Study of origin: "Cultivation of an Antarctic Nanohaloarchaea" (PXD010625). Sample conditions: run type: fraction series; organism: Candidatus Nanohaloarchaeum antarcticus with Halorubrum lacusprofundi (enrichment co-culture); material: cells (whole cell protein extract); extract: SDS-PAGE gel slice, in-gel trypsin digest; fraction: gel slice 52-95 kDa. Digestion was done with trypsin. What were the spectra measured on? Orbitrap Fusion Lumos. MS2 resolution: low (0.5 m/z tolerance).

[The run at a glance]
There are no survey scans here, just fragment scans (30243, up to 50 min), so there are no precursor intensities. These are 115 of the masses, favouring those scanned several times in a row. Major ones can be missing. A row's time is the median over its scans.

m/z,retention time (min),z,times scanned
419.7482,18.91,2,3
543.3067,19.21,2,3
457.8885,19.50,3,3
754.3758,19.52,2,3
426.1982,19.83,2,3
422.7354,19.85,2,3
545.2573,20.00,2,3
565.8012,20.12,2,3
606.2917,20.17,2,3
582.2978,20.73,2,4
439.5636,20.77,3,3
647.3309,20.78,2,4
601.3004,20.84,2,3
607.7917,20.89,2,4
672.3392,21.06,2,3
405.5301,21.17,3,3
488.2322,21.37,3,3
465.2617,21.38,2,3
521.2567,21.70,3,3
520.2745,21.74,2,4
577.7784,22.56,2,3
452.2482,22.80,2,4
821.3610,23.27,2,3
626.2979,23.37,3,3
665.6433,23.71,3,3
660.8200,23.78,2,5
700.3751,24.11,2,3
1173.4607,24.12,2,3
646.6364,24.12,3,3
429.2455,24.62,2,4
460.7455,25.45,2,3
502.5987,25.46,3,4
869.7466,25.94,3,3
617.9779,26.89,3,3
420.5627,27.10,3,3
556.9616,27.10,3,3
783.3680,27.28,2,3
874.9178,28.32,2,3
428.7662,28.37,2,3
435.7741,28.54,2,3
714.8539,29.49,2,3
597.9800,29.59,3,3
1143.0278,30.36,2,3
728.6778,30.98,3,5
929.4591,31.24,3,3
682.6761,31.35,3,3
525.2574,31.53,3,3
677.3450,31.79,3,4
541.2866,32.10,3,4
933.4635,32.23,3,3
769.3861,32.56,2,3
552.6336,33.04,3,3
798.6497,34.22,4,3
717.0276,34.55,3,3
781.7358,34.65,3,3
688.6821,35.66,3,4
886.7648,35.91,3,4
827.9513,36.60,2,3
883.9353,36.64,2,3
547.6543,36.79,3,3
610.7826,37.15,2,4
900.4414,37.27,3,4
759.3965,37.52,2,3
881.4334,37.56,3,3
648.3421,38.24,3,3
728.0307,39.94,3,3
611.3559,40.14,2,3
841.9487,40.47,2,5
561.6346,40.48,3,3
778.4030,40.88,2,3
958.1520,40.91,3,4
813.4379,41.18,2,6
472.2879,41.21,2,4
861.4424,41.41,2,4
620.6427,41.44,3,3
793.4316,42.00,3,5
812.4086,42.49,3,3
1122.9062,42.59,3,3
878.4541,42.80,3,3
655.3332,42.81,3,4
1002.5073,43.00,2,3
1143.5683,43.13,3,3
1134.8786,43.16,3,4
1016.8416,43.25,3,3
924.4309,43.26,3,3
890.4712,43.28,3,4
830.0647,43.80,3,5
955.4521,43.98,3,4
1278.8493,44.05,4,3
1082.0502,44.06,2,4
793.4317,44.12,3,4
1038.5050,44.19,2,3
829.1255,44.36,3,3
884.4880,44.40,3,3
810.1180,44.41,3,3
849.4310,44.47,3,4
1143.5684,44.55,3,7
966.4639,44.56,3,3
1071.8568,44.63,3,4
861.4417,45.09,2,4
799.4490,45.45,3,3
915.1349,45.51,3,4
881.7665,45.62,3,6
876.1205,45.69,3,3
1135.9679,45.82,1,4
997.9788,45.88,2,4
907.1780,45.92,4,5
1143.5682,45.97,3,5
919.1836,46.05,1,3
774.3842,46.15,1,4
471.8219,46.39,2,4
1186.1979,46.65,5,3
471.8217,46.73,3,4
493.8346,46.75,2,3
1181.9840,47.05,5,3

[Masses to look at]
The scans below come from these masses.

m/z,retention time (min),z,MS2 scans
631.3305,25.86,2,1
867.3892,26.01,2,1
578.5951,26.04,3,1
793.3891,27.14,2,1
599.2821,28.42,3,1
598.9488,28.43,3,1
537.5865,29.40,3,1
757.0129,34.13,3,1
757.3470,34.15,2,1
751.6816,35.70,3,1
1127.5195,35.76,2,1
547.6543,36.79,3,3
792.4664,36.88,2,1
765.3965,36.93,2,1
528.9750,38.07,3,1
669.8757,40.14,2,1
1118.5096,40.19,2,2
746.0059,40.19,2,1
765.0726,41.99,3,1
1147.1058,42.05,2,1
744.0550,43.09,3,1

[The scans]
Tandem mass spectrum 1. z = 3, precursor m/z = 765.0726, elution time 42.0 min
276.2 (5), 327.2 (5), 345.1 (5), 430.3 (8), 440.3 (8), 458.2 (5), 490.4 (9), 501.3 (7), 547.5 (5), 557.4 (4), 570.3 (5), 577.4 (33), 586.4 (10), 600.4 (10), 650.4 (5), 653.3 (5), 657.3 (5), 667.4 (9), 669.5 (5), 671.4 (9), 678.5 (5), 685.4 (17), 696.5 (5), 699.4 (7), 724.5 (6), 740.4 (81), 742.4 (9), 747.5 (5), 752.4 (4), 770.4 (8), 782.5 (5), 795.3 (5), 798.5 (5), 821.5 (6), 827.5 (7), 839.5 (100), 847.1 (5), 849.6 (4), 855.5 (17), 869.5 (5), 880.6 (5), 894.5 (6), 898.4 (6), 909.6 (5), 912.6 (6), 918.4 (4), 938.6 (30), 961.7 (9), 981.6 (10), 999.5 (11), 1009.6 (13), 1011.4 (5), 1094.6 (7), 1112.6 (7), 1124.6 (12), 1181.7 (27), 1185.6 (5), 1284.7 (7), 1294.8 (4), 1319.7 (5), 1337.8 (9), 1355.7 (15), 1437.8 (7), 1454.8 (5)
Ions assigned:
m/z 839.5: y(7)
m/z 740.4: y(6)
m/z 577.4: y(5)
m/z 938.6: y(8)
m/z 1181.7: y(11)
m/z 685.4: b(7)
m/z 855.5: b(9)
m/z 1355.7: b(15)
m/z 1009.6: y(9)
m/z 1124.6: y(10)
m/z 999.5: b(11)
m/z 981.6: b(11)-H2O
m/z 586.4: b(6)
m/z 1337.8: b(15)-H2O
m/z 490.4: y(4)
m/z 667.4: b(7)-H2O
m/z 742.4: b(8)
m/z 440.3: b(5)-H2O
m/z 430.3: a(5)
m/z 1284.7: b(14)
m/z 1112.6: b(12)
m/z 1437.8: b(16)-NH3
m/z 1094.6: b(12)-H2O
m/z 827.5: a(9)
m/z 912.6: b(10)
m/z 724.5: b(8)-H2O
m/z 821.5: y(7)-H2O
m/z 894.5: b(10)-H2O
m/z 669.5: b(15)-H2O++
m/z 458.2: b(5)
m/z 1454.8: b(16)
m/z 327.2: b(4)-H2O
m/z 345.1: b(4)
m/z 276.2: y(2)
m/z 678.5: b(15)++
m/z 1294.8: y(12)
Best candidate: DAGTLQVGIGSLGDAVVYSTLTR, 99%

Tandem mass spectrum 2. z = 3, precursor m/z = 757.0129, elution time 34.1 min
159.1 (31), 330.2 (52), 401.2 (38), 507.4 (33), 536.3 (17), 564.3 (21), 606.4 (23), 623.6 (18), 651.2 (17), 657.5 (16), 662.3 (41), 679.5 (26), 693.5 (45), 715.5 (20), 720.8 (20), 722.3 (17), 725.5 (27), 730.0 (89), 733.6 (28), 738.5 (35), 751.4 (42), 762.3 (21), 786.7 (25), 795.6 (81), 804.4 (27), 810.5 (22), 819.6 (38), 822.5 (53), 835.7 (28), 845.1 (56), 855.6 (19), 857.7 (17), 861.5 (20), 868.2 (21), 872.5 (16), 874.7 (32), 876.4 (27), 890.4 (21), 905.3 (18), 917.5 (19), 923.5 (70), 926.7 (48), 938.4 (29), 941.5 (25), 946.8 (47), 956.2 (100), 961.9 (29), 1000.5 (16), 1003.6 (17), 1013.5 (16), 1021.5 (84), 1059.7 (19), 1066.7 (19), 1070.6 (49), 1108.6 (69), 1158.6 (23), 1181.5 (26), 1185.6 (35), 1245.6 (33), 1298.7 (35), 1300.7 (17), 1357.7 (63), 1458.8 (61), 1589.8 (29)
Ions assigned:
m/z 730.0: y(13)++
m/z 795.6: y(14)++
m/z 923.5: y(8)
m/z 1357.7: y(12)
m/z 1458.8: y(13)
m/z 845.1: y(15)++
m/z 822.5: y(7)
m/z 330.2: b(3)-NH3
m/z 1070.6: y(9)
m/z 926.7: y(16)++
m/z 693.5: y(6)
m/z 751.4: precursor-H2O+++
m/z 662.3: b(6)-H2O
m/z 401.2: b(4)-NH3
m/z 1185.6: y(10)
m/z 507.4: y(4)
m/z 961.9: y(17)++
m/z 1589.8: y(14)
m/z 804.4: y(7)-H2O
m/z 679.5: y(12)++
m/z 1181.5: b(11)-H2O
m/z 786.7: y(14)-H2O++
m/z 606.4: y(5)
m/z 564.3: b(5)-NH3
m/z 715.5: b(13)-H2O++
m/z 917.5: y(16)-H2O++
m/z 1300.7: y(11)
m/z 651.2: y(11)++
Best candidate: QAM[Oxidation]AYVMTGDDFTESVFKGR, 99%

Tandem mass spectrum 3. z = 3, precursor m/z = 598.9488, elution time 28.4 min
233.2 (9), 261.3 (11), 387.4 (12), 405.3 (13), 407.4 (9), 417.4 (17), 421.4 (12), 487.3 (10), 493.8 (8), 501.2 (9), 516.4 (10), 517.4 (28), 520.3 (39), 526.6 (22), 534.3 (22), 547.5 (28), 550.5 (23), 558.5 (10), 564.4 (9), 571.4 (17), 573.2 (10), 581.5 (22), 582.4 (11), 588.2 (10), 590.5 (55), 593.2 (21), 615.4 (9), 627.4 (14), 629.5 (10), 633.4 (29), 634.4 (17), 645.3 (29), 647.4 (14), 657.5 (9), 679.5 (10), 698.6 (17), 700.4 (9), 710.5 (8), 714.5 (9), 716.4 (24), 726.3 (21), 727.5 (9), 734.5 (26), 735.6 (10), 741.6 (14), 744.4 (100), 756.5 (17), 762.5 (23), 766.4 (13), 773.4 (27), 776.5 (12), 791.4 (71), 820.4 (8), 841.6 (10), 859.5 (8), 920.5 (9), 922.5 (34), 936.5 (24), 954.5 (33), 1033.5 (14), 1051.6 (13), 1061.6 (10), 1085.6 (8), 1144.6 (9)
Ions assigned:
m/z 744.4: b(7)
m/z 791.4: y(7)
m/z 520.3: y(4)
m/z 954.5: y(8)
m/z 633.4: y(5)
m/z 645.3: b(6)
m/z 773.4: y(7)-H2O
m/z 734.5: y(6)
m/z 716.4: y(6)-H2O or a(7)
m/z 526.6: y(9)++
m/z 726.3: b(7)-H2O
m/z 593.2: precursor-H2O+++
m/z 405.3: y(3)
m/z 1051.6: y(9)
m/z 421.4: b(8)++
m/z 629.5: b(12)-H2O++
m/z 735.6: y(6) isotope
m/z 588.2: b(5)
m/z 487.3: b(4)
m/z 1061.6: b(10)
m/z 615.4: y(5)-H2O
m/z 1144.6: b(11)-H2O
m/z 727.5: b(7)-H2O isotope
m/z 493.8: b(9)-H2O++
Best candidate: DAYHTGVPYGTIDTER, 99%

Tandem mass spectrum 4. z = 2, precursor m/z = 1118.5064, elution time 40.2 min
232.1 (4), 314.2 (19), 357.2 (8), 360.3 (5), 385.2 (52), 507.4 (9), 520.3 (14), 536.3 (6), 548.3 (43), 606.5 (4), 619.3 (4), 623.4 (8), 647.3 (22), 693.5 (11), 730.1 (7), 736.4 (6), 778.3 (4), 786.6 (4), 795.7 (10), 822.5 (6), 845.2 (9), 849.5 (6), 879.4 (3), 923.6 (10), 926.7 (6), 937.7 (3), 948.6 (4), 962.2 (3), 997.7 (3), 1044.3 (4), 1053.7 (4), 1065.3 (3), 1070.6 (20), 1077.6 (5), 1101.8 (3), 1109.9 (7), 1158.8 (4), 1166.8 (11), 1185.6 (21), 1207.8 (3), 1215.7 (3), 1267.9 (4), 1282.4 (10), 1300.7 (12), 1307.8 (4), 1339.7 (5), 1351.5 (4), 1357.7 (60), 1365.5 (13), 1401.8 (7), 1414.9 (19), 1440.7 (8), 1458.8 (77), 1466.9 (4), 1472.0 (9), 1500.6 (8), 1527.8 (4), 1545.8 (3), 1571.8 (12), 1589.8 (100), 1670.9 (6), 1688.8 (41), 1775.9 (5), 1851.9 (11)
Against scan 2, this peptide measures about 33.02 Da lighter. Shared peaks include scan 2's y(12), y(13), y(13)++, y(14), y(14)++, y(15)++, y(16)++ and y(17)++.
Ions assigned:
m/z 1589.8: y(14)
m/z 1458.8: y(13)
m/z 1357.7: y(12)
m/z 385.2: b(4)
m/z 548.3: b(5)
m/z 1688.8: y(15)
m/z 647.3: b(6)
m/z 1185.6: y(10)
m/z 1070.6: y(9)
m/z 314.2: b(3)
m/z 520.3: a(5)
m/z 1571.8: y(14)-H2O
m/z 1300.7: y(11)
m/z 693.5: y(6)
m/z 1851.9: y(16)
m/z 795.7: y(14)++
m/z 923.6: y(8)
m/z 845.2: y(15)++
m/z 507.4: y(4)
m/z 357.2: a(4)
m/z 1440.7: y(13)-H2O
m/z 730.1: y(13)++
m/z 926.7: y(16)++
m/z 822.5: y(7)
m/z 1670.9: y(15)-H2O
m/z 1339.7: y(12)-H2O
m/z 360.3: y(3)
m/z 606.5: y(5)
m/z 1053.7: y(9)-NH3
m/z 232.1: y(2)
m/z 619.3: a(6)
m/z 786.6: y(14)-H2O++
m/z 778.3: b(7)
m/z 879.4: b(8)
m/z 962.2: y(17)++
Best candidate: [Gln->pyro-Glu]-QAMAYVMTGDDFTESVFKGR, 99%

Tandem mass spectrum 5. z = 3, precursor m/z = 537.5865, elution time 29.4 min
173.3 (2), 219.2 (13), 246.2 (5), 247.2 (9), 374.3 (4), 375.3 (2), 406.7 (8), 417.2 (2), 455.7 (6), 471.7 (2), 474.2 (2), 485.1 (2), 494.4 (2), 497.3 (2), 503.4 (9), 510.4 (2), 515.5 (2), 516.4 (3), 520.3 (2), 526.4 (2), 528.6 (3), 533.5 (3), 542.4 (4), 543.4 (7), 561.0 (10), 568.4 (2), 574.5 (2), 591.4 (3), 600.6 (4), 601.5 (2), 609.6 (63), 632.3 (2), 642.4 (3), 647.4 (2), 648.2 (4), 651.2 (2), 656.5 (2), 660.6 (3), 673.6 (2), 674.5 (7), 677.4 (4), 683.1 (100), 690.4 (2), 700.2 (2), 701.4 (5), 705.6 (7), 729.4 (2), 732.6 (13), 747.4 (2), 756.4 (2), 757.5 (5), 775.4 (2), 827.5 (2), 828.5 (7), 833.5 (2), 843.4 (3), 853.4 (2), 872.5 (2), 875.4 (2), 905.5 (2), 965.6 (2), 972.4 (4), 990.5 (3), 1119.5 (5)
Ions assigned:
m/z 219.2: y(3)++
m/z 503.4: y(9)++
m/z 1119.5: y(10)
Best candidate: ADAAYNVSVPEGFDR, 15%; RKYGDDSGGGGGTPSAK isolated at M+1, 15%

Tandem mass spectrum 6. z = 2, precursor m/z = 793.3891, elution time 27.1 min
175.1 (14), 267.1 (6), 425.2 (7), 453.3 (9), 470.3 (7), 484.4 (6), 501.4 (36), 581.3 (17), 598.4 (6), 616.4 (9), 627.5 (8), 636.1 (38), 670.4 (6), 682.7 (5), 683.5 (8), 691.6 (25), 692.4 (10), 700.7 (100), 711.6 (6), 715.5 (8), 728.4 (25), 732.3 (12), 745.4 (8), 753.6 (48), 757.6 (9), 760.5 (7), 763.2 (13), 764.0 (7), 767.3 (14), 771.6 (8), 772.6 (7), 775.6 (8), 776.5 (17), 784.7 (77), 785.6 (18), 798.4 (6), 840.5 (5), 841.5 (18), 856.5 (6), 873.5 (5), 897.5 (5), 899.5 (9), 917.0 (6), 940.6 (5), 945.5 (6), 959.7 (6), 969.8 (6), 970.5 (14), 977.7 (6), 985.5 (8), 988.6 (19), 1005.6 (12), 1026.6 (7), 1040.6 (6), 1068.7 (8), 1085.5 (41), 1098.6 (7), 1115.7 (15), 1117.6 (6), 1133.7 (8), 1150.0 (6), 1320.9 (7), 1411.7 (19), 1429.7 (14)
Ions assigned:
m/z 700.7: y(11)++
m/z 784.7: precursor-H2O++
m/z 1085.5: b(9)
m/z 636.1: y(10)++
m/z 501.4: y(4)
m/z 728.4: b(6) or y(6)-NH3
m/z 691.6: y(11)-H2O++
m/z 1411.7: b(12)
m/z 988.6: y(8)-NH3
m/z 841.5: b(7)
m/z 581.3: b(5)
m/z 1115.7: y(9)-H2O
m/z 175.1: y(1)
m/z 970.5: b(8)
m/z 1005.6: y(8)
m/z 453.3: b(4)
m/z 616.4: y(5)
m/z 745.4: y(6)
m/z 1133.7: y(9)
m/z 425.2: a(4)
m/z 598.4: y(5)-H2O
m/z 484.4: y(4)-NH3
m/z 840.5: y(7)-H2O
Best candidate: ADEHQFIEDGLRR, 99%

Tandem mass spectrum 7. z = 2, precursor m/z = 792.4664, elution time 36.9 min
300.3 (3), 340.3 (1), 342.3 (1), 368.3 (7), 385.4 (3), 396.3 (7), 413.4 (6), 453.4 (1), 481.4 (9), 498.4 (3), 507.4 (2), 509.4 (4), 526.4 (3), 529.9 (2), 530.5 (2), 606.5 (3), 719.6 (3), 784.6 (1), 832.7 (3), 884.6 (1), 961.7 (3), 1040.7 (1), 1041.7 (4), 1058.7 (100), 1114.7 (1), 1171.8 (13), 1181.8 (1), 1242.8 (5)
Ions assigned:
m/z 1058.7: y(9)
m/z 1171.8: y(10)
m/z 481.4: y(8)++
m/z 396.3: b(5)-NH3
m/z 413.4: b(5)
m/z 1242.8: y(11)
m/z 509.4: b(6)-NH3
m/z 1041.7: y(9)-NH3
m/z 498.4: a(6)
m/z 526.4: b(6)
m/z 832.7: y(7)
m/z 385.4: a(5)
m/z 606.5: y(5)
m/z 719.6: y(6)
m/z 507.4: y(4)
m/z 1040.7: y(9)-H2O
Best candidate: LGGNALPELIVFGKR, 99%

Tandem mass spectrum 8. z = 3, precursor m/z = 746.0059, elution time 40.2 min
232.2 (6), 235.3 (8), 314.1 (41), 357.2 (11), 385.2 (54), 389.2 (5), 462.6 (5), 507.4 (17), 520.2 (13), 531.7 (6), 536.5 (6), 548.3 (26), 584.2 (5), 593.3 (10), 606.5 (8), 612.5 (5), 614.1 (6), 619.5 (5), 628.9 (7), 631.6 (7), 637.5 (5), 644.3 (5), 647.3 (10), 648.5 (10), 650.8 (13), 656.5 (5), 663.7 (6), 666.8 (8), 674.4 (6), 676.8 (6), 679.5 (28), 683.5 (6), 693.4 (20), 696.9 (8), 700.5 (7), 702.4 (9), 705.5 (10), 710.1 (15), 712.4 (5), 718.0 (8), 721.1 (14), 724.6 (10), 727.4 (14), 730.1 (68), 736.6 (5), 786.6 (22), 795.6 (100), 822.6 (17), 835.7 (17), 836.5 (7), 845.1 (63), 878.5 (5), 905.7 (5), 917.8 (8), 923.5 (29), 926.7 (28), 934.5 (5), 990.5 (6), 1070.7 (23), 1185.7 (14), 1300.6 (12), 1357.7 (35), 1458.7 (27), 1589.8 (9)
Same neutral mass as scan 4, at another charge and at about the same time. The peaks in common include scan 4's y(11), y(12), y(13), y(13)++, y(14), y(14)++, y(15)++ and y(16)++.
Ions assigned:
m/z 795.6: y(14)++
m/z 730.1: y(13)++
m/z 845.1: y(15)++
m/z 385.2: b(4)
m/z 314.1: b(3)
m/z 1357.7: y(12)
m/z 923.5: y(8)
m/z 679.5: y(12)++
m/z 926.7: y(16)++
m/z 1458.7: y(13)
m/z 548.3: b(5)
m/z 1070.7: y(9)
m/z 693.4: y(6)
m/z 822.6: y(7)
m/z 507.4: y(4)
m/z 721.1: y(13)-H2O++
m/z 1185.7: y(10)
m/z 520.2: a(5)
m/z 650.8: y(11)++
m/z 1300.6: y(11)
m/z 357.2: a(4)
m/z 647.3: b(6)
m/z 593.3: y(10)++
m/z 1589.8: y(14)
m/z 606.5: y(5)
m/z 232.2: y(2)
Best candidate: [Gln->pyro-Glu]-QAMAYVMTGDDFTESVFKGR, 99%

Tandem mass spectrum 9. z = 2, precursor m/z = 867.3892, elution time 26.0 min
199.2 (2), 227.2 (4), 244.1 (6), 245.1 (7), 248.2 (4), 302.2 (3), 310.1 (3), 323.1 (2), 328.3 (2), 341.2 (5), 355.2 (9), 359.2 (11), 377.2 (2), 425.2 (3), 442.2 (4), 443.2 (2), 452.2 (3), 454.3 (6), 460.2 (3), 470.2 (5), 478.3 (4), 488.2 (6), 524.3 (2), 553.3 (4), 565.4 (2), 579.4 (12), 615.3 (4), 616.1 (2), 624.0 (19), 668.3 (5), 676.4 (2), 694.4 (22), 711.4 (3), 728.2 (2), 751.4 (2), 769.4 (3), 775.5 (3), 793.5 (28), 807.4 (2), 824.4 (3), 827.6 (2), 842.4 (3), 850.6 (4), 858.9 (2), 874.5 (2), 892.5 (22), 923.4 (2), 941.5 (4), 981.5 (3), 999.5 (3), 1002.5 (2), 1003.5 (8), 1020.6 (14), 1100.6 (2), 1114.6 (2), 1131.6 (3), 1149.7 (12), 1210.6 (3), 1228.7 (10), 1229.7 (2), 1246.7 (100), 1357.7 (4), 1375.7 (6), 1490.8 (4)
Ions assigned:
m/z 1246.7: y(11)
m/z 793.5: y(7)
m/z 694.4: y(6)
m/z 892.5: y(8)
m/z 624.0: y(11)++
m/z 1020.6: y(9)
m/z 579.4: y(5)
m/z 1149.7: y(10)
m/z 359.2: b(4)
m/z 1228.7: y(11)-H2O
m/z 1003.5: y(9)-NH3
m/z 488.2: b(5)
m/z 1375.7: y(12)
m/z 244.1: b(3)
m/z 470.2: b(5)-H2O
m/z 341.2: b(4)-H2O
m/z 1490.8: y(13)
m/z 227.2: b(3)-NH3
m/z 478.3: y(4)
m/z 248.2: y(2)
m/z 941.5: b(9)
m/z 775.5: y(7)-H2O
m/z 1131.6: y(10)-H2O
m/z 824.4: b(8)-H2O
m/z 842.4: b(8)
m/z 377.2: y(3)
m/z 676.4: y(6)-H2O
m/z 1002.5: y(9)-H2O
m/z 923.4: b(9)-H2O
m/z 874.5: y(8)-H2O
Best candidate: GGEDEPEQVVDTTETK, 99%

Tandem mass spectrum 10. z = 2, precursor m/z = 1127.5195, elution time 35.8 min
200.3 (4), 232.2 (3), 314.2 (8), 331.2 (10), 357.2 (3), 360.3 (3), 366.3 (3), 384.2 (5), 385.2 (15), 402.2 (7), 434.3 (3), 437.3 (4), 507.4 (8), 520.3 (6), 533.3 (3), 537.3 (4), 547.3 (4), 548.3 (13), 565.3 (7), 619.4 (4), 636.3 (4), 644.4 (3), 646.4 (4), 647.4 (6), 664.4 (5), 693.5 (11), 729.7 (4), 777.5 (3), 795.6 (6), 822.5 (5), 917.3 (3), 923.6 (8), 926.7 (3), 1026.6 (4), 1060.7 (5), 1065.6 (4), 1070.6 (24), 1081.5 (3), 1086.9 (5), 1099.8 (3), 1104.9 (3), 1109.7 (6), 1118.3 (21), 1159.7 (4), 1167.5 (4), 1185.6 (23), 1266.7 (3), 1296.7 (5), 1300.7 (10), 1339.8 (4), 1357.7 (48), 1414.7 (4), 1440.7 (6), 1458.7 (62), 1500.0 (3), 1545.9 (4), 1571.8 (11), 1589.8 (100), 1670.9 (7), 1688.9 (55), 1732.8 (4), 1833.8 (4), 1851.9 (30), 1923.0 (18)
Ions assigned:
m/z 1589.8: y(14)
m/z 1458.7: y(13)
m/z 1688.9: y(15)
m/z 1357.7: y(12)
m/z 1851.9: y(16)
m/z 1070.6: y(9)
m/z 1185.6: y(10)
m/z 1118.3: precursor-H2O++
m/z 1923.0: y(17)
m/z 385.2: b(4)-NH3
m/z 548.3: b(5)-NH3
m/z 1571.8: y(14)-H2O
m/z 693.5: y(6)
m/z 1300.7: y(11)
m/z 331.2: b(3)
m/z 923.6: y(8)
m/z 314.2: b(3)-NH3
m/z 507.4: y(4)
m/z 402.2: b(4)
m/z 565.3: b(5)
m/z 1670.9: y(15)-H2O
m/z 1440.7: y(13)-H2O
m/z 647.4: b(6)-NH3
m/z 384.2: b(4)-H2O
m/z 822.5: y(7)
m/z 664.4: b(6)
m/z 1339.8: y(12)-H2O
m/z 200.3: b(2)
m/z 1414.7: b(13)-NH3
m/z 1833.8: y(16)-H2O
m/z 537.3: a(5)
m/z 646.4: b(6)-H2O
m/z 547.3: b(5)-H2O
m/z 1167.5: y(10)-H2O
m/z 636.3: a(6)
m/z 232.2: y(2)
m/z 360.3: y(3)
m/z 926.7: y(16)++
m/z 777.5: b(7)-H2O
Best candidate: QAMAYVMTGDDFTESVFKGR isolated at M+1, 99%

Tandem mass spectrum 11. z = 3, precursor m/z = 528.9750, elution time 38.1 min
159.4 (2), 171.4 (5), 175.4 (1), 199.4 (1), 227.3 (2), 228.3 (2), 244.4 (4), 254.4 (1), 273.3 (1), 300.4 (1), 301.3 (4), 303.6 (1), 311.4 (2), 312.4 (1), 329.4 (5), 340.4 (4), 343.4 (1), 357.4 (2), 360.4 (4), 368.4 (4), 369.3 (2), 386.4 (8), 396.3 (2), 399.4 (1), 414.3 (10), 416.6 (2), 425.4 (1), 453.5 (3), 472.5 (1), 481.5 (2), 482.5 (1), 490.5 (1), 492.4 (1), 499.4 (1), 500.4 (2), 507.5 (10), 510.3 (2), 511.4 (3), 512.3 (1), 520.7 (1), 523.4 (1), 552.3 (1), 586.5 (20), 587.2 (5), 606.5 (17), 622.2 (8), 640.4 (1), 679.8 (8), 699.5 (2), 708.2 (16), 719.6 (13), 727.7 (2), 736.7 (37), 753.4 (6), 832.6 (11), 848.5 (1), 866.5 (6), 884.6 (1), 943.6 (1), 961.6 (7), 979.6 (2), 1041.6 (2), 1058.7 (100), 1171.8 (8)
Compared with scan 7, the neutral mass is about 0.98 Da heavier. Recurring here: that scan's y(4), y(5), y(6), y(7), y(9) and y(10).
Ions assigned:
m/z 1058.7: y(9)
m/z 736.7: y(14)++
m/z 586.5: y(10)++
m/z 606.5: y(5)
m/z 708.2: y(13)++
m/z 719.6: y(6)
m/z 832.6: y(7)
m/z 507.5: y(4)
m/z 414.3: b(5)
m/z 1171.8: y(10)
m/z 386.4: a(5)
m/z 679.8: y(12)++
m/z 622.2: y(11)++
m/z 753.4: b(8)
m/z 866.5: b(9)
m/z 368.4: b(8)-H2O++
m/z 453.5: y(12)+++
m/z 396.3: b(5)-H2O
m/z 979.6: b(10)
Best candidate: LGGN[Deamidated]ALPELIVFGKR, 98%

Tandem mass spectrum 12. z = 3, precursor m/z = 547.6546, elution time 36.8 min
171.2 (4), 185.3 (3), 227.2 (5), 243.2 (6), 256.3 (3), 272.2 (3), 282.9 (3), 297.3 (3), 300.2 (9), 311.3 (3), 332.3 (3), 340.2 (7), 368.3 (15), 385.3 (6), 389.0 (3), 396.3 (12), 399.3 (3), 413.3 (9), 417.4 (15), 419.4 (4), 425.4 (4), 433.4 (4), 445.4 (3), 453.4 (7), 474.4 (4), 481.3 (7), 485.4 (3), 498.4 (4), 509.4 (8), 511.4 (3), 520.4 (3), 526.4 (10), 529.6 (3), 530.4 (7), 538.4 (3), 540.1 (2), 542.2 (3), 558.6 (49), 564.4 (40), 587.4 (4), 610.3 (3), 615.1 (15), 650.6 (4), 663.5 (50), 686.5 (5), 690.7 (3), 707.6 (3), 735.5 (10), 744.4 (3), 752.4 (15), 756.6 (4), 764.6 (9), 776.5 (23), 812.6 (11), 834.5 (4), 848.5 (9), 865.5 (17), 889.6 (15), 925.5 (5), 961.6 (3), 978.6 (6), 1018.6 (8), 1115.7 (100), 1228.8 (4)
Relative to scan 7, this peptide measures about 57.02 Da heavier. The peaks in common include that scan's b(5) and b(6). Shifted by that mass: that scan's y(4) to 564.4, y(5) to 663.5, y(6) to 776.5, y(7) to 889.6, y(9) to 1115.7.
Ions assigned:
m/z 1115.7: y(9)
m/z 663.5: y(5)
m/z 558.6: y(9)++
m/z 564.4: y(4)
m/z 776.5: y(6)
m/z 865.5: b(9)
m/z 889.6: y(7)
m/z 752.4: b(8)
m/z 615.1: y(10)++
m/z 417.4: y(3)
m/z 396.3: b(5)-NH3
m/z 526.4: b(6)
m/z 764.6: y(14)++
m/z 413.3: b(5)
m/z 848.5: b(9)-NH3
m/z 509.4: b(6)-NH3
m/z 1018.6: y(8)
m/z 530.4: b(11)-H2O++
m/z 978.6: b(10)
m/z 1228.8: y(10)
m/z 171.2: b(2)
m/z 650.6: y(11)++
m/z 498.4: a(6)
m/z 433.4: b(9)++
m/z 332.3: y(5)++
m/z 961.6: b(10)-NH3
m/z 707.6: y(12)++
m/z 445.4: y(7)++
m/z 399.3: y(3)-H2O
Best candidate: LGGNALPELIVFGK[Carbamidomethyl]R, 70%

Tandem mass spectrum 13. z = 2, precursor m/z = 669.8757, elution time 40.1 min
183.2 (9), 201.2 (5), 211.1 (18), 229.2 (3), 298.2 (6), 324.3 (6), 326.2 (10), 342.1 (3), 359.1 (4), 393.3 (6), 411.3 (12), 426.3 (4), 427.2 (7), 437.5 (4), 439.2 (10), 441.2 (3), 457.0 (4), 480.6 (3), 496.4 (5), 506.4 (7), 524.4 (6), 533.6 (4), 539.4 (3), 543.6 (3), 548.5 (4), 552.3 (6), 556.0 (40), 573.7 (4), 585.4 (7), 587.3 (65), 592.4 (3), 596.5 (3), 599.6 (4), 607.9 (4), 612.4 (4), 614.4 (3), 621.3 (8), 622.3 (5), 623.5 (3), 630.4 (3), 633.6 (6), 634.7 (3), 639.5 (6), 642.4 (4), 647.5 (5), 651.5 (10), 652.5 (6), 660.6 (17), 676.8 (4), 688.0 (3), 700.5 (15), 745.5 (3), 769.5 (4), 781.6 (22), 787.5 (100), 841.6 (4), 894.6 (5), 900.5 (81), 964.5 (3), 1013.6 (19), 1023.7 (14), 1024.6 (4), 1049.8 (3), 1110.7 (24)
Ions assigned:
m/z 787.5: y(7)
m/z 900.5: y(8)
m/z 587.3: y(5)
m/z 556.0: y(10)++
m/z 1110.7: y(10)
m/z 1013.6: y(9)
m/z 211.1: b(2)-H2O
m/z 700.5: y(6)
m/z 411.3: a(4)
m/z 439.2: b(4)
m/z 326.2: b(3)
m/z 621.3: b(6)-H2O
m/z 639.5: b(6)
m/z 524.4: a(5)
m/z 552.3: b(5)
m/z 298.2: a(3)
m/z 201.2: a(2)
m/z 612.4: y(11)++
m/z 359.1: y(3)
m/z 769.5: y(7)-H2O
m/z 229.2: b(2)
Best candidate: DLPLISLPMSPR, 99%

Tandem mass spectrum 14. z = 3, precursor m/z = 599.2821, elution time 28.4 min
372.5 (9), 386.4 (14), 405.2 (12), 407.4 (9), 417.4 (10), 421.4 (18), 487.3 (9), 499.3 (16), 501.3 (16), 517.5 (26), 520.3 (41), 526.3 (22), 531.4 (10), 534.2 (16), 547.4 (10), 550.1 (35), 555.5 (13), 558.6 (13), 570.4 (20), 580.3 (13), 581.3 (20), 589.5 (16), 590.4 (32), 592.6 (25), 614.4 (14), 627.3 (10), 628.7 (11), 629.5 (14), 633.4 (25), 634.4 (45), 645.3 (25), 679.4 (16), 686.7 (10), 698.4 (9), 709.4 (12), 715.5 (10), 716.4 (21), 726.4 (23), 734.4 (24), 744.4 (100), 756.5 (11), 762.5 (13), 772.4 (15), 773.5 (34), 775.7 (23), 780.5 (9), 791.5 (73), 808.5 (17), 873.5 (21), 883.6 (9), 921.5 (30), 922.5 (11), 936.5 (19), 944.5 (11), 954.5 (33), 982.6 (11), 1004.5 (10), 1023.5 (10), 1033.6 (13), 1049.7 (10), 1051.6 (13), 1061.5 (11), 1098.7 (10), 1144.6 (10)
Ions assigned:
m/z 744.4: b(7)
m/z 791.5: y(7)
m/z 520.3: y(4)
m/z 773.5: y(7)-H2O
m/z 954.5: y(8)
m/z 645.3: b(6)
m/z 633.4: y(5)
m/z 734.4: y(6)
m/z 726.4: b(7)-H2O
m/z 526.3: y(9)++
m/z 716.4: y(6)-H2O or a(7)
m/z 421.4: b(8)++
m/z 1051.6: y(9)
m/z 405.2: y(3)
m/z 1061.5: b(10)
m/z 627.3: b(6)-H2O
m/z 1144.6: b(11)-H2O
m/z 531.4: b(10)++
m/z 1004.5: b(9)
m/z 487.3: b(4)
Best candidate: DAYHTGVPYGTIDTER isolated at M+1, 99%

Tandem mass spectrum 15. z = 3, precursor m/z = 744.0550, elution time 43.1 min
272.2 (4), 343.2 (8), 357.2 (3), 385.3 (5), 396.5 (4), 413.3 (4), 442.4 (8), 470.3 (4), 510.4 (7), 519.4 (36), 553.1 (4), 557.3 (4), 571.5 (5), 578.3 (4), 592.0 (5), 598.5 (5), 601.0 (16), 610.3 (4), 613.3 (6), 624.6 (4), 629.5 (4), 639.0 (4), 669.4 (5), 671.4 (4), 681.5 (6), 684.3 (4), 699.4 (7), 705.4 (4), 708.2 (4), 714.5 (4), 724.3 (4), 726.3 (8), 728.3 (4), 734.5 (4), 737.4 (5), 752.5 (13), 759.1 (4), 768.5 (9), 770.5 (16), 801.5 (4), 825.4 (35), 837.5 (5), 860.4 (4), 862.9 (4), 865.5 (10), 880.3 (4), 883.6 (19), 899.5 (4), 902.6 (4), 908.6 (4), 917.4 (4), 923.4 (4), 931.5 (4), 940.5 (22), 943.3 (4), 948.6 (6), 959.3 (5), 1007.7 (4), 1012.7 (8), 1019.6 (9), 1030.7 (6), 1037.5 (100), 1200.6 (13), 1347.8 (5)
Ions assigned:
m/z 1037.5: y(10)
m/z 519.4: y(10)++
m/z 825.4: y(8)
m/z 940.5: y(9)
m/z 883.6: b(9)
m/z 601.0: y(11)++
m/z 770.5: b(8)
m/z 1200.6: y(11)
m/z 752.5: b(8)-H2O
m/z 865.5: b(9)-H2O
m/z 768.5: y(7)
m/z 1019.6: b(20)-H2O++ or y(10)-H2O
m/z 1012.7: b(10)-H2O
m/z 343.2: y(3)
m/z 442.4: y(4)
m/z 699.4: b(7)
m/z 1030.7: b(10)
m/z 681.5: b(7)-H2O
m/z 1347.8: y(12)
m/z 837.5: b(16)++
m/z 272.2: y(2)
m/z 671.4: y(6)
m/z 413.3: y(8)++
m/z 923.4: y(9)-NH3
m/z 557.3: y(5)
Best candidate: TAIQTLAALFYPDGPNDVAPR, 99%

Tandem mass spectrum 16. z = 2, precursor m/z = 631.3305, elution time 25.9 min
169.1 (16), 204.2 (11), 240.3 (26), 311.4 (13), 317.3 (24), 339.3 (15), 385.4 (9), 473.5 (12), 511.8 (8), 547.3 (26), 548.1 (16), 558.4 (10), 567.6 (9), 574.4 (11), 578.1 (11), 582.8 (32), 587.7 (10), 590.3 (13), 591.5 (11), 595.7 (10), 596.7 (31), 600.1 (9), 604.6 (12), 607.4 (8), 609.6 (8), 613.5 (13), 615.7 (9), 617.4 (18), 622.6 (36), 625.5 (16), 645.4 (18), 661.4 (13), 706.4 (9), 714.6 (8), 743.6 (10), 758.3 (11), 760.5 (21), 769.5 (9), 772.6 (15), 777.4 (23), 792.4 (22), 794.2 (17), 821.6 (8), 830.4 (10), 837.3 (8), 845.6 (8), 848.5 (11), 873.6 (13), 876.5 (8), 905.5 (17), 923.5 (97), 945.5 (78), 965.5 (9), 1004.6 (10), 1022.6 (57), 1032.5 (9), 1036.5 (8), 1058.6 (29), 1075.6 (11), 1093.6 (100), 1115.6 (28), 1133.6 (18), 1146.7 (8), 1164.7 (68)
Ions assigned:
m/z 1093.6: y(10)
m/z 923.5: y(8)
m/z 945.5: b(9)
m/z 1164.7: y(11)
m/z 1022.6: y(9)
m/z 622.6: precursor-H2O++
m/z 582.8: y(11)++
m/z 1058.6: b(10)
m/z 1115.6: b(11)
m/z 240.3: b(3)
m/z 547.3: y(10)++
m/z 317.3: y(3)
m/z 760.5: y(7)
m/z 645.4: y(6)
m/z 617.4: b(6)
m/z 905.5: y(8)-H2O
m/z 169.1: b(2)
m/z 339.3: b(4)
m/z 473.5: b(9)++
m/z 1075.6: y(10)-H2O
m/z 204.2: y(2)
m/z 1004.6: y(9)-H2O
m/z 830.4: b(8)
Best candidate: PAAVYDRGDLGK, 99%

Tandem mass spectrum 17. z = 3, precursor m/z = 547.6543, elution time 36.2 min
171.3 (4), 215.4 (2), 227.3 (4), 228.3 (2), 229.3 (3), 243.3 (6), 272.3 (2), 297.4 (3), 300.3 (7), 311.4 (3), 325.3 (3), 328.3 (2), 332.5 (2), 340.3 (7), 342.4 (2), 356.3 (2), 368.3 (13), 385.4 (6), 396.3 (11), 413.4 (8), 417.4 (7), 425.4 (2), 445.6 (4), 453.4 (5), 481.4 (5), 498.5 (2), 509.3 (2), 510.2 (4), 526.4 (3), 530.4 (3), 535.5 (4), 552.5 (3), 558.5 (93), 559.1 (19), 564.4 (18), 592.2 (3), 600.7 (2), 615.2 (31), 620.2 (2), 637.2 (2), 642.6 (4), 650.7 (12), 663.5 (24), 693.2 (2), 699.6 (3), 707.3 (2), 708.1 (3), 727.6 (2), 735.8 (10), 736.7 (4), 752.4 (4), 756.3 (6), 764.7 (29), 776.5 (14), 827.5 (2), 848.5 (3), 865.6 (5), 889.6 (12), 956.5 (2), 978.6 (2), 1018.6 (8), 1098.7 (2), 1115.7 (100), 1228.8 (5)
Against scan 7, this peptide measures about 57.02 Da heavier. The peaks in common include scan 7's b(5) and b(6). Moved by the same mass: that scan's y(4) to 564.4, y(5) to 663.5, y(6) to 776.5, y(7) to 889.6, y(9) to 1115.7.
Ions assigned:
m/z 1115.7: y(9)
m/z 558.5: y(9)++
m/z 615.2: y(10)++
m/z 764.7: y(14)++
m/z 663.5: y(5)
m/z 564.4: y(4)
m/z 776.5: y(6)
m/z 650.7: y(11)++
m/z 889.6: y(7)
m/z 396.3: b(5)-NH3
m/z 735.8: y(13)++
m/z 413.4: b(5)
m/z 1018.6: y(8)
m/z 417.4: y(3)
m/z 865.6: b(9)
m/z 1228.8: y(10)
m/z 752.4: b(8)
m/z 171.3: b(2)
m/z 445.6: y(7)++
m/z 526.4: b(6)
m/z 848.5: b(9)-NH3
m/z 530.4: b(11)-H2O++
m/z 509.3: b(6)-NH3
m/z 332.5: y(5)++
m/z 978.6: b(10)
Best candidate: LGGNALPELIVFGK[Carbamidomethyl]R, 70%

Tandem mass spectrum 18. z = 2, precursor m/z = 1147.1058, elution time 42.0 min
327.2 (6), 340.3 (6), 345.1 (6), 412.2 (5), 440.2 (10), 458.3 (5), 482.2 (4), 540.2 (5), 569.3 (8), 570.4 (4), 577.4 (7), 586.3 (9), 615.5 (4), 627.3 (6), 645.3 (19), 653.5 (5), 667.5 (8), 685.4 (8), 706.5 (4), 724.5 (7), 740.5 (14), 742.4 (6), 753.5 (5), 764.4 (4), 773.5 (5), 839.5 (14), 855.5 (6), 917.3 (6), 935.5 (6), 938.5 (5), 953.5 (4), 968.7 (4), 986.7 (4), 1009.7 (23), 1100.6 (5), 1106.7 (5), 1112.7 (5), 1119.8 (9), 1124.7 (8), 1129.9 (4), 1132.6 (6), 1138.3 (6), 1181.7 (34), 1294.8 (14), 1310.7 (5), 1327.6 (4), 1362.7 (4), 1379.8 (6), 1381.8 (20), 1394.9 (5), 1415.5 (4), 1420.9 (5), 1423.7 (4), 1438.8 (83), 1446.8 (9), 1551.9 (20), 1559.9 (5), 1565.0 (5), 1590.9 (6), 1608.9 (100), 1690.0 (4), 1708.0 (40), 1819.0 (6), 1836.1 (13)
Same neutral mass as scan 1, in a different charge state and at about the same time. The peaks in common include that scan's y(5), y(6), y(7), y(8), y(9), y(10), y(11) and y(12).
Ions assigned:
m/z 1608.9: y(16)
m/z 1438.8: y(14)
m/z 1708.0: y(17)
m/z 1181.7: y(11)
m/z 1009.7: y(9)
m/z 1551.9: y(15)
m/z 1381.8: y(13)
m/z 839.5: y(7)
m/z 1294.8: y(12)
m/z 740.5: y(6)
m/z 1836.1: y(18)
m/z 440.2: b(5)-H2O
m/z 586.3: b(6)
m/z 569.3: b(6)-NH3
m/z 667.5: b(7)-H2O
m/z 685.4: b(7)
m/z 1124.7: y(10)
m/z 577.4: y(5)
m/z 724.5: b(8)-H2O
m/z 1138.3: precursor-H2O++
m/z 345.1: b(4)
m/z 1819.0: y(18)-NH3
m/z 742.4: b(8)
m/z 327.2: b(4)-H2O
m/z 855.5: b(9)
m/z 1590.9: y(16)-H2O
m/z 1420.9: y(14)-H2O
m/z 938.5: y(8)
m/z 458.3: b(5)
m/z 1112.7: b(12)
m/z 1106.7: y(10)-H2O
m/z 570.4: b(6)-NH3 isotope
m/z 1690.0: y(17)-H2O
Best candidate: DAGTLQVGIGSLGDAVVYSTLTR, 99%

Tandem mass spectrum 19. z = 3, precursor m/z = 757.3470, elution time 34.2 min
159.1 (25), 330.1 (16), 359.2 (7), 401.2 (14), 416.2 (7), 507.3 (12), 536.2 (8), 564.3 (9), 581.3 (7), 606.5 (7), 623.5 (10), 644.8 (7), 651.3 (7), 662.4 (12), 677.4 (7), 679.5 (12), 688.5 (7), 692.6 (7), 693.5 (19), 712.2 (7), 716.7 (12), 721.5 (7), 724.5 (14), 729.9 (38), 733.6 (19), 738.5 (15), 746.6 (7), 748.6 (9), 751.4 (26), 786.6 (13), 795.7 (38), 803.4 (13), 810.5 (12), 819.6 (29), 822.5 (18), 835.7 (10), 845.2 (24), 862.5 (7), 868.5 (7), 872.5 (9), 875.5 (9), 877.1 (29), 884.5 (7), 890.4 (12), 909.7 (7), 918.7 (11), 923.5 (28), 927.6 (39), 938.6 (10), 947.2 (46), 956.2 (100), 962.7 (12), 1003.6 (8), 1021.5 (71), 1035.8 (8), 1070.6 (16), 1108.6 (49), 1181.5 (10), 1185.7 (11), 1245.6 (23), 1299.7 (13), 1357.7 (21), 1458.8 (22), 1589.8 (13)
Ions assigned:
m/z 795.7: y(14)++
m/z 729.9: y(13)++
m/z 923.5: y(8)
m/z 751.4: precursor-H2O+++
m/z 845.2: y(15)++
m/z 1458.8: y(13)
m/z 1357.7: y(12)
m/z 693.5: y(6)
m/z 822.5: y(7)
m/z 1070.6: y(9)
m/z 330.1: b(3)-NH3
m/z 724.5: b(13)++
m/z 401.2: b(4)-NH3
m/z 1589.8: y(14)
m/z 786.6: y(14)-H2O++
m/z 679.5: y(12)++
m/z 507.3: y(4)
m/z 662.4: b(6)-H2O
m/z 1185.7: y(10)
m/z 1181.5: b(11)-H2O
m/z 564.3: b(5)-NH3
m/z 1035.8: y(18)++
m/z 606.5: y(5)
m/z 581.3: b(5)
m/z 884.5: a(8)
Best candidate: QAM[Oxidation]AYVMTGDDFTESVFKGR isolated at M+1, 99%

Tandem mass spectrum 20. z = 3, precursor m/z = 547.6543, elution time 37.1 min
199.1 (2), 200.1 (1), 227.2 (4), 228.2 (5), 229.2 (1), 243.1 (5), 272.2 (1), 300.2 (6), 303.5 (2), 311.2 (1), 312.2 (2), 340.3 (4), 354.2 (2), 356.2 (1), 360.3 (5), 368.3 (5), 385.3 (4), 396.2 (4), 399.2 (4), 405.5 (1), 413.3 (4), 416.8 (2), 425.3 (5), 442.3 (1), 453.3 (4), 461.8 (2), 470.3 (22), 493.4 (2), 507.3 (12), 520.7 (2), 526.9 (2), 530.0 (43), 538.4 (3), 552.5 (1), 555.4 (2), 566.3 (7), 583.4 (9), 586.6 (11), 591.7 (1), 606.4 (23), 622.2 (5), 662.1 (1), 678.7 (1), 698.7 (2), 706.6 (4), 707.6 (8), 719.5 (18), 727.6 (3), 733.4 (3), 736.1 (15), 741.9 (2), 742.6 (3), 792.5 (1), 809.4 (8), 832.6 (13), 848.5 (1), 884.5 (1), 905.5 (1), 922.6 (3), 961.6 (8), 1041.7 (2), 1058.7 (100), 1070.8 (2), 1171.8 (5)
Compared with scan 7, this peptide measures about 57.02 Da heavier. Recurring here: that scan's y(4), y(5), y(6), y(7), y(9) and y(10). Shifted by that mass: that scan's b(5) to 470.3, b(6) to 583.4.
Ions assigned:
m/z 1058.7: y(9)
m/z 530.0: y(9)++
m/z 606.4: y(5)
m/z 470.3: b(5)
m/z 719.5: y(6)
m/z 736.1: y(14)++
m/z 832.6: y(7)
m/z 507.3: y(4)
m/z 586.6: y(10)++
m/z 583.4: b(6)
m/z 961.6: y(8)
m/z 809.4: b(8)
m/z 707.6: y(13)++
m/z 566.3: b(6)-NH3
m/z 360.3: y(3)
m/z 228.2: b(2)
m/z 622.2: y(11)++
m/z 1171.8: y(10)
m/z 396.2: b(8)-H2O++
m/z 399.2: b(4)
m/z 922.6: b(9)
m/z 1041.7: y(9)-NH3
m/z 416.8: y(7)++
m/z 461.8: b(9)++
Best candidate: [Carbamidomethyl]-LGGNALPELIVFGKR, 85%

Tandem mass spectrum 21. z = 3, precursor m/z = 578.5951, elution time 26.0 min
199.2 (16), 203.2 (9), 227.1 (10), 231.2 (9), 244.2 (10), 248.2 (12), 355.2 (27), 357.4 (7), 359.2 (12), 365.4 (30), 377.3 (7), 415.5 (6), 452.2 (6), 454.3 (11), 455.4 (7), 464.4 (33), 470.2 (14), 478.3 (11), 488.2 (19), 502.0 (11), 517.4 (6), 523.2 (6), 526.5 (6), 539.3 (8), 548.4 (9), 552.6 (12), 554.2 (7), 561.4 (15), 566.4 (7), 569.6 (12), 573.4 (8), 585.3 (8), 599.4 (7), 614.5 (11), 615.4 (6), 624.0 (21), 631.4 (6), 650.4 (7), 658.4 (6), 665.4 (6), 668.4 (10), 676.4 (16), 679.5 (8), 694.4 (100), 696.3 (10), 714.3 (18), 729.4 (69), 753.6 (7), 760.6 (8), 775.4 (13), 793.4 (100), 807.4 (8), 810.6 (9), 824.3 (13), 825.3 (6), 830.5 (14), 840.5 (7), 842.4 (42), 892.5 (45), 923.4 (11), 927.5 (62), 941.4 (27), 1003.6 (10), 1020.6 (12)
Same neutral mass as scan 9, at another charge and at about the same time. Shared peaks include that scan's y(2), y(3), y(4), y(6), y(7), y(8), y(9) and y(11)++.
Ions assigned:
m/z 793.4: y(7)
m/z 694.4: y(6)
m/z 892.5: y(8)
m/z 842.4: b(8)
m/z 941.4: b(9)
m/z 624.0: y(11)++
m/z 488.2: b(5)
m/z 714.3: b(7)
m/z 676.4: y(6)-H2O
m/z 561.4: y(5)-H2O
m/z 470.2: b(5)-H2O
m/z 824.3: b(8)-H2O
m/z 775.4: y(7)-H2O
m/z 359.2: b(4) or y(3)-H2O
m/z 248.2: y(2)
m/z 1020.6: y(9)
m/z 478.3: y(4)
m/z 923.4: b(9)-H2O
m/z 696.3: b(7)-H2O
m/z 1003.6: y(9)-NH3
m/z 244.2: b(3)
m/z 231.2: y(2)-NH3
m/z 810.6: y(14)++
m/z 679.5: b(13)++ or y(12)-H2O++
m/z 585.3: b(6)
m/z 566.4: y(10)-H2O++
m/z 377.3: y(3)
Best candidate: GGEDEPEQVVDTTETK, 99%

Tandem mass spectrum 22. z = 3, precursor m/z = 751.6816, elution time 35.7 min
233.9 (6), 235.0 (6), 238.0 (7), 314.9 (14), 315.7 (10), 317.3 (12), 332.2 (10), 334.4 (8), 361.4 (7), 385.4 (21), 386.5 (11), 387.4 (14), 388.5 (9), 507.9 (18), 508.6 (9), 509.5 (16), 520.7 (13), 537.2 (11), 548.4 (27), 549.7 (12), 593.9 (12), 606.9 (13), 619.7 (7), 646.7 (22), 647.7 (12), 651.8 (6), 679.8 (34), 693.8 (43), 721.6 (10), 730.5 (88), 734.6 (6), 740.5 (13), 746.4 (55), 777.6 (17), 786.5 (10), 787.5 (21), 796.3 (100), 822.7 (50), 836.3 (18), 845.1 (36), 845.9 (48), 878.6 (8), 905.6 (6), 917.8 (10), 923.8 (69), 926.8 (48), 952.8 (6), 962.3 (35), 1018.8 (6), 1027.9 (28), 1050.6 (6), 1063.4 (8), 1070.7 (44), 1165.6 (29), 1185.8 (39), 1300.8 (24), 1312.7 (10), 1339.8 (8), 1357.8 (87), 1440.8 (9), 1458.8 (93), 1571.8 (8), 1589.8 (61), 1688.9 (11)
Relative to scan 2, the neutral mass is about 15.99 Da lighter. Shared peaks include scan 2's y(10), y(11), y(12), y(13), y(14), y(15)++, y(16)++ and y(17)++.
Ions assigned:
m/z 1458.8: y(13)
m/z 1357.8: y(12)
m/z 923.8: y(8)
m/z 1589.8: y(14)
m/z 822.7: y(7)
m/z 926.8: y(16)++
m/z 1070.7: y(9)
m/z 1185.8: y(10)
m/z 845.1: y(15)++
m/z 962.3: y(17)++
m/z 1165.6: b(11)-H2O
m/z 1027.9: y(18)++
m/z 548.4: b(5)-NH3
m/z 1300.8: y(11)
m/z 836.3: y(15)-H2O++
m/z 1688.9: y(15)
m/z 917.8: y(16)-H2O++
m/z 1312.7: b(12)-H2O
m/z 878.6: b(8)-H2O
m/z 1339.8: y(12)-H2O
m/z 1571.8: y(14)-H2O
m/z 1063.4: y(19)++
m/z 905.6: y(8)-H2O
m/z 1050.6: b(10)-H2O
m/z 1018.8: y(18)-H2O++
Best candidate: QAMAYVMTGDDFTESVFKGR, 99%

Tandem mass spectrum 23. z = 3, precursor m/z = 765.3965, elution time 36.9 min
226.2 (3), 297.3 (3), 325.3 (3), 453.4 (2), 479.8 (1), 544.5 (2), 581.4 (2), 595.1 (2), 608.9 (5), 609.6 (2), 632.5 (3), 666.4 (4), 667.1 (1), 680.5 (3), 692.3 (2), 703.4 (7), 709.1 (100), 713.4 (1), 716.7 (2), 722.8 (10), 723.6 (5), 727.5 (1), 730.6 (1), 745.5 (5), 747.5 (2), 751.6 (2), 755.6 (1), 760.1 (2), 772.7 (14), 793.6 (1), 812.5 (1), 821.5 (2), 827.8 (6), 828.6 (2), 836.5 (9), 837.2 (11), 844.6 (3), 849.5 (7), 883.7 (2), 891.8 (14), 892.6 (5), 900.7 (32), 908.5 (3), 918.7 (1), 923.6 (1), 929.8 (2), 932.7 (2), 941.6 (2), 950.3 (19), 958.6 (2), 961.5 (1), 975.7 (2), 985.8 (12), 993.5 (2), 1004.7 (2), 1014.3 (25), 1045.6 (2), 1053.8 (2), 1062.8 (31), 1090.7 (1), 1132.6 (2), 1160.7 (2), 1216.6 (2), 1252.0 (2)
Ions assigned:
m/z 709.1: y(19)+++
m/z 900.7: y(15)++
m/z 1062.8: y(19)++
m/z 1014.3: y(18)++
m/z 950.3: y(16)++
m/z 772.7: y(13)++
m/z 891.8: y(15)-H2O++ or y(15)-NH3++
m/z 985.8: y(17)++
m/z 722.8: y(12)++
m/z 836.5: y(14)++
m/z 608.9: y(10)++
m/z 666.4: y(11)++
m/z 325.3: b(4)
m/z 958.6: y(8)
m/z 1216.6: y(10)
Best candidate: GLPGAVQQVLDEEEQVREAAR, 99%

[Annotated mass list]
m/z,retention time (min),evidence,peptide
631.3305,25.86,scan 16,PAAVYDRGDLGK
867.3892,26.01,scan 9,GGEDEPEQVVDTTETK
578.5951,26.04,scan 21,GGEDEPEQVVDTTETK
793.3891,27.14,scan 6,ADEHQFIEDGLRR
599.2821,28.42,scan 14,DAYHTGVPYGTIDTER isolated at M+1
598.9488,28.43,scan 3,DAYHTGVPYGTIDTER
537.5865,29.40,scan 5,ADAAYNVSVPEGFDR (only a guess)
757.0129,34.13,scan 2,QAM[Oxidation]AYVMTGDDFTESVFKGR
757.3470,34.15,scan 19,QAM[Oxidation]AYVMTGDDFTESVFKGR isolated at M+1
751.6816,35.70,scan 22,QAMAYVMTGDDFTESVFKGR
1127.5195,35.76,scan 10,QAMAYVMTGDDFTESVFKGR isolated at M+1
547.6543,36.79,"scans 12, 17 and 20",[Carbamidomethyl]-LGGNALPELIVFGKR
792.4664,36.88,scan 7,LGGNALPELIVFGKR
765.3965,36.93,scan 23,GLPGAVQQVLDEEEQVREAAR
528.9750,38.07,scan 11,LGGN[Deamidated]ALPELIVFGKR
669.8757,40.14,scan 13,DLPLISLPMSPR
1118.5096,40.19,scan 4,[Gln->pyro-Glu]-QAMAYVMTGDDFTESVFKGR
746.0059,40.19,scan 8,[Gln->pyro-Glu]-QAMAYVMTGDDFTESVFKGR
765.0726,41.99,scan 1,DAGTLQVGIGSLGDAVVYSTLTR
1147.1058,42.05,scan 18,DAGTLQVGIGSLGDAVVYSTLTR
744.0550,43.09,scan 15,TAIQTLAALFYPDGPNDVAPR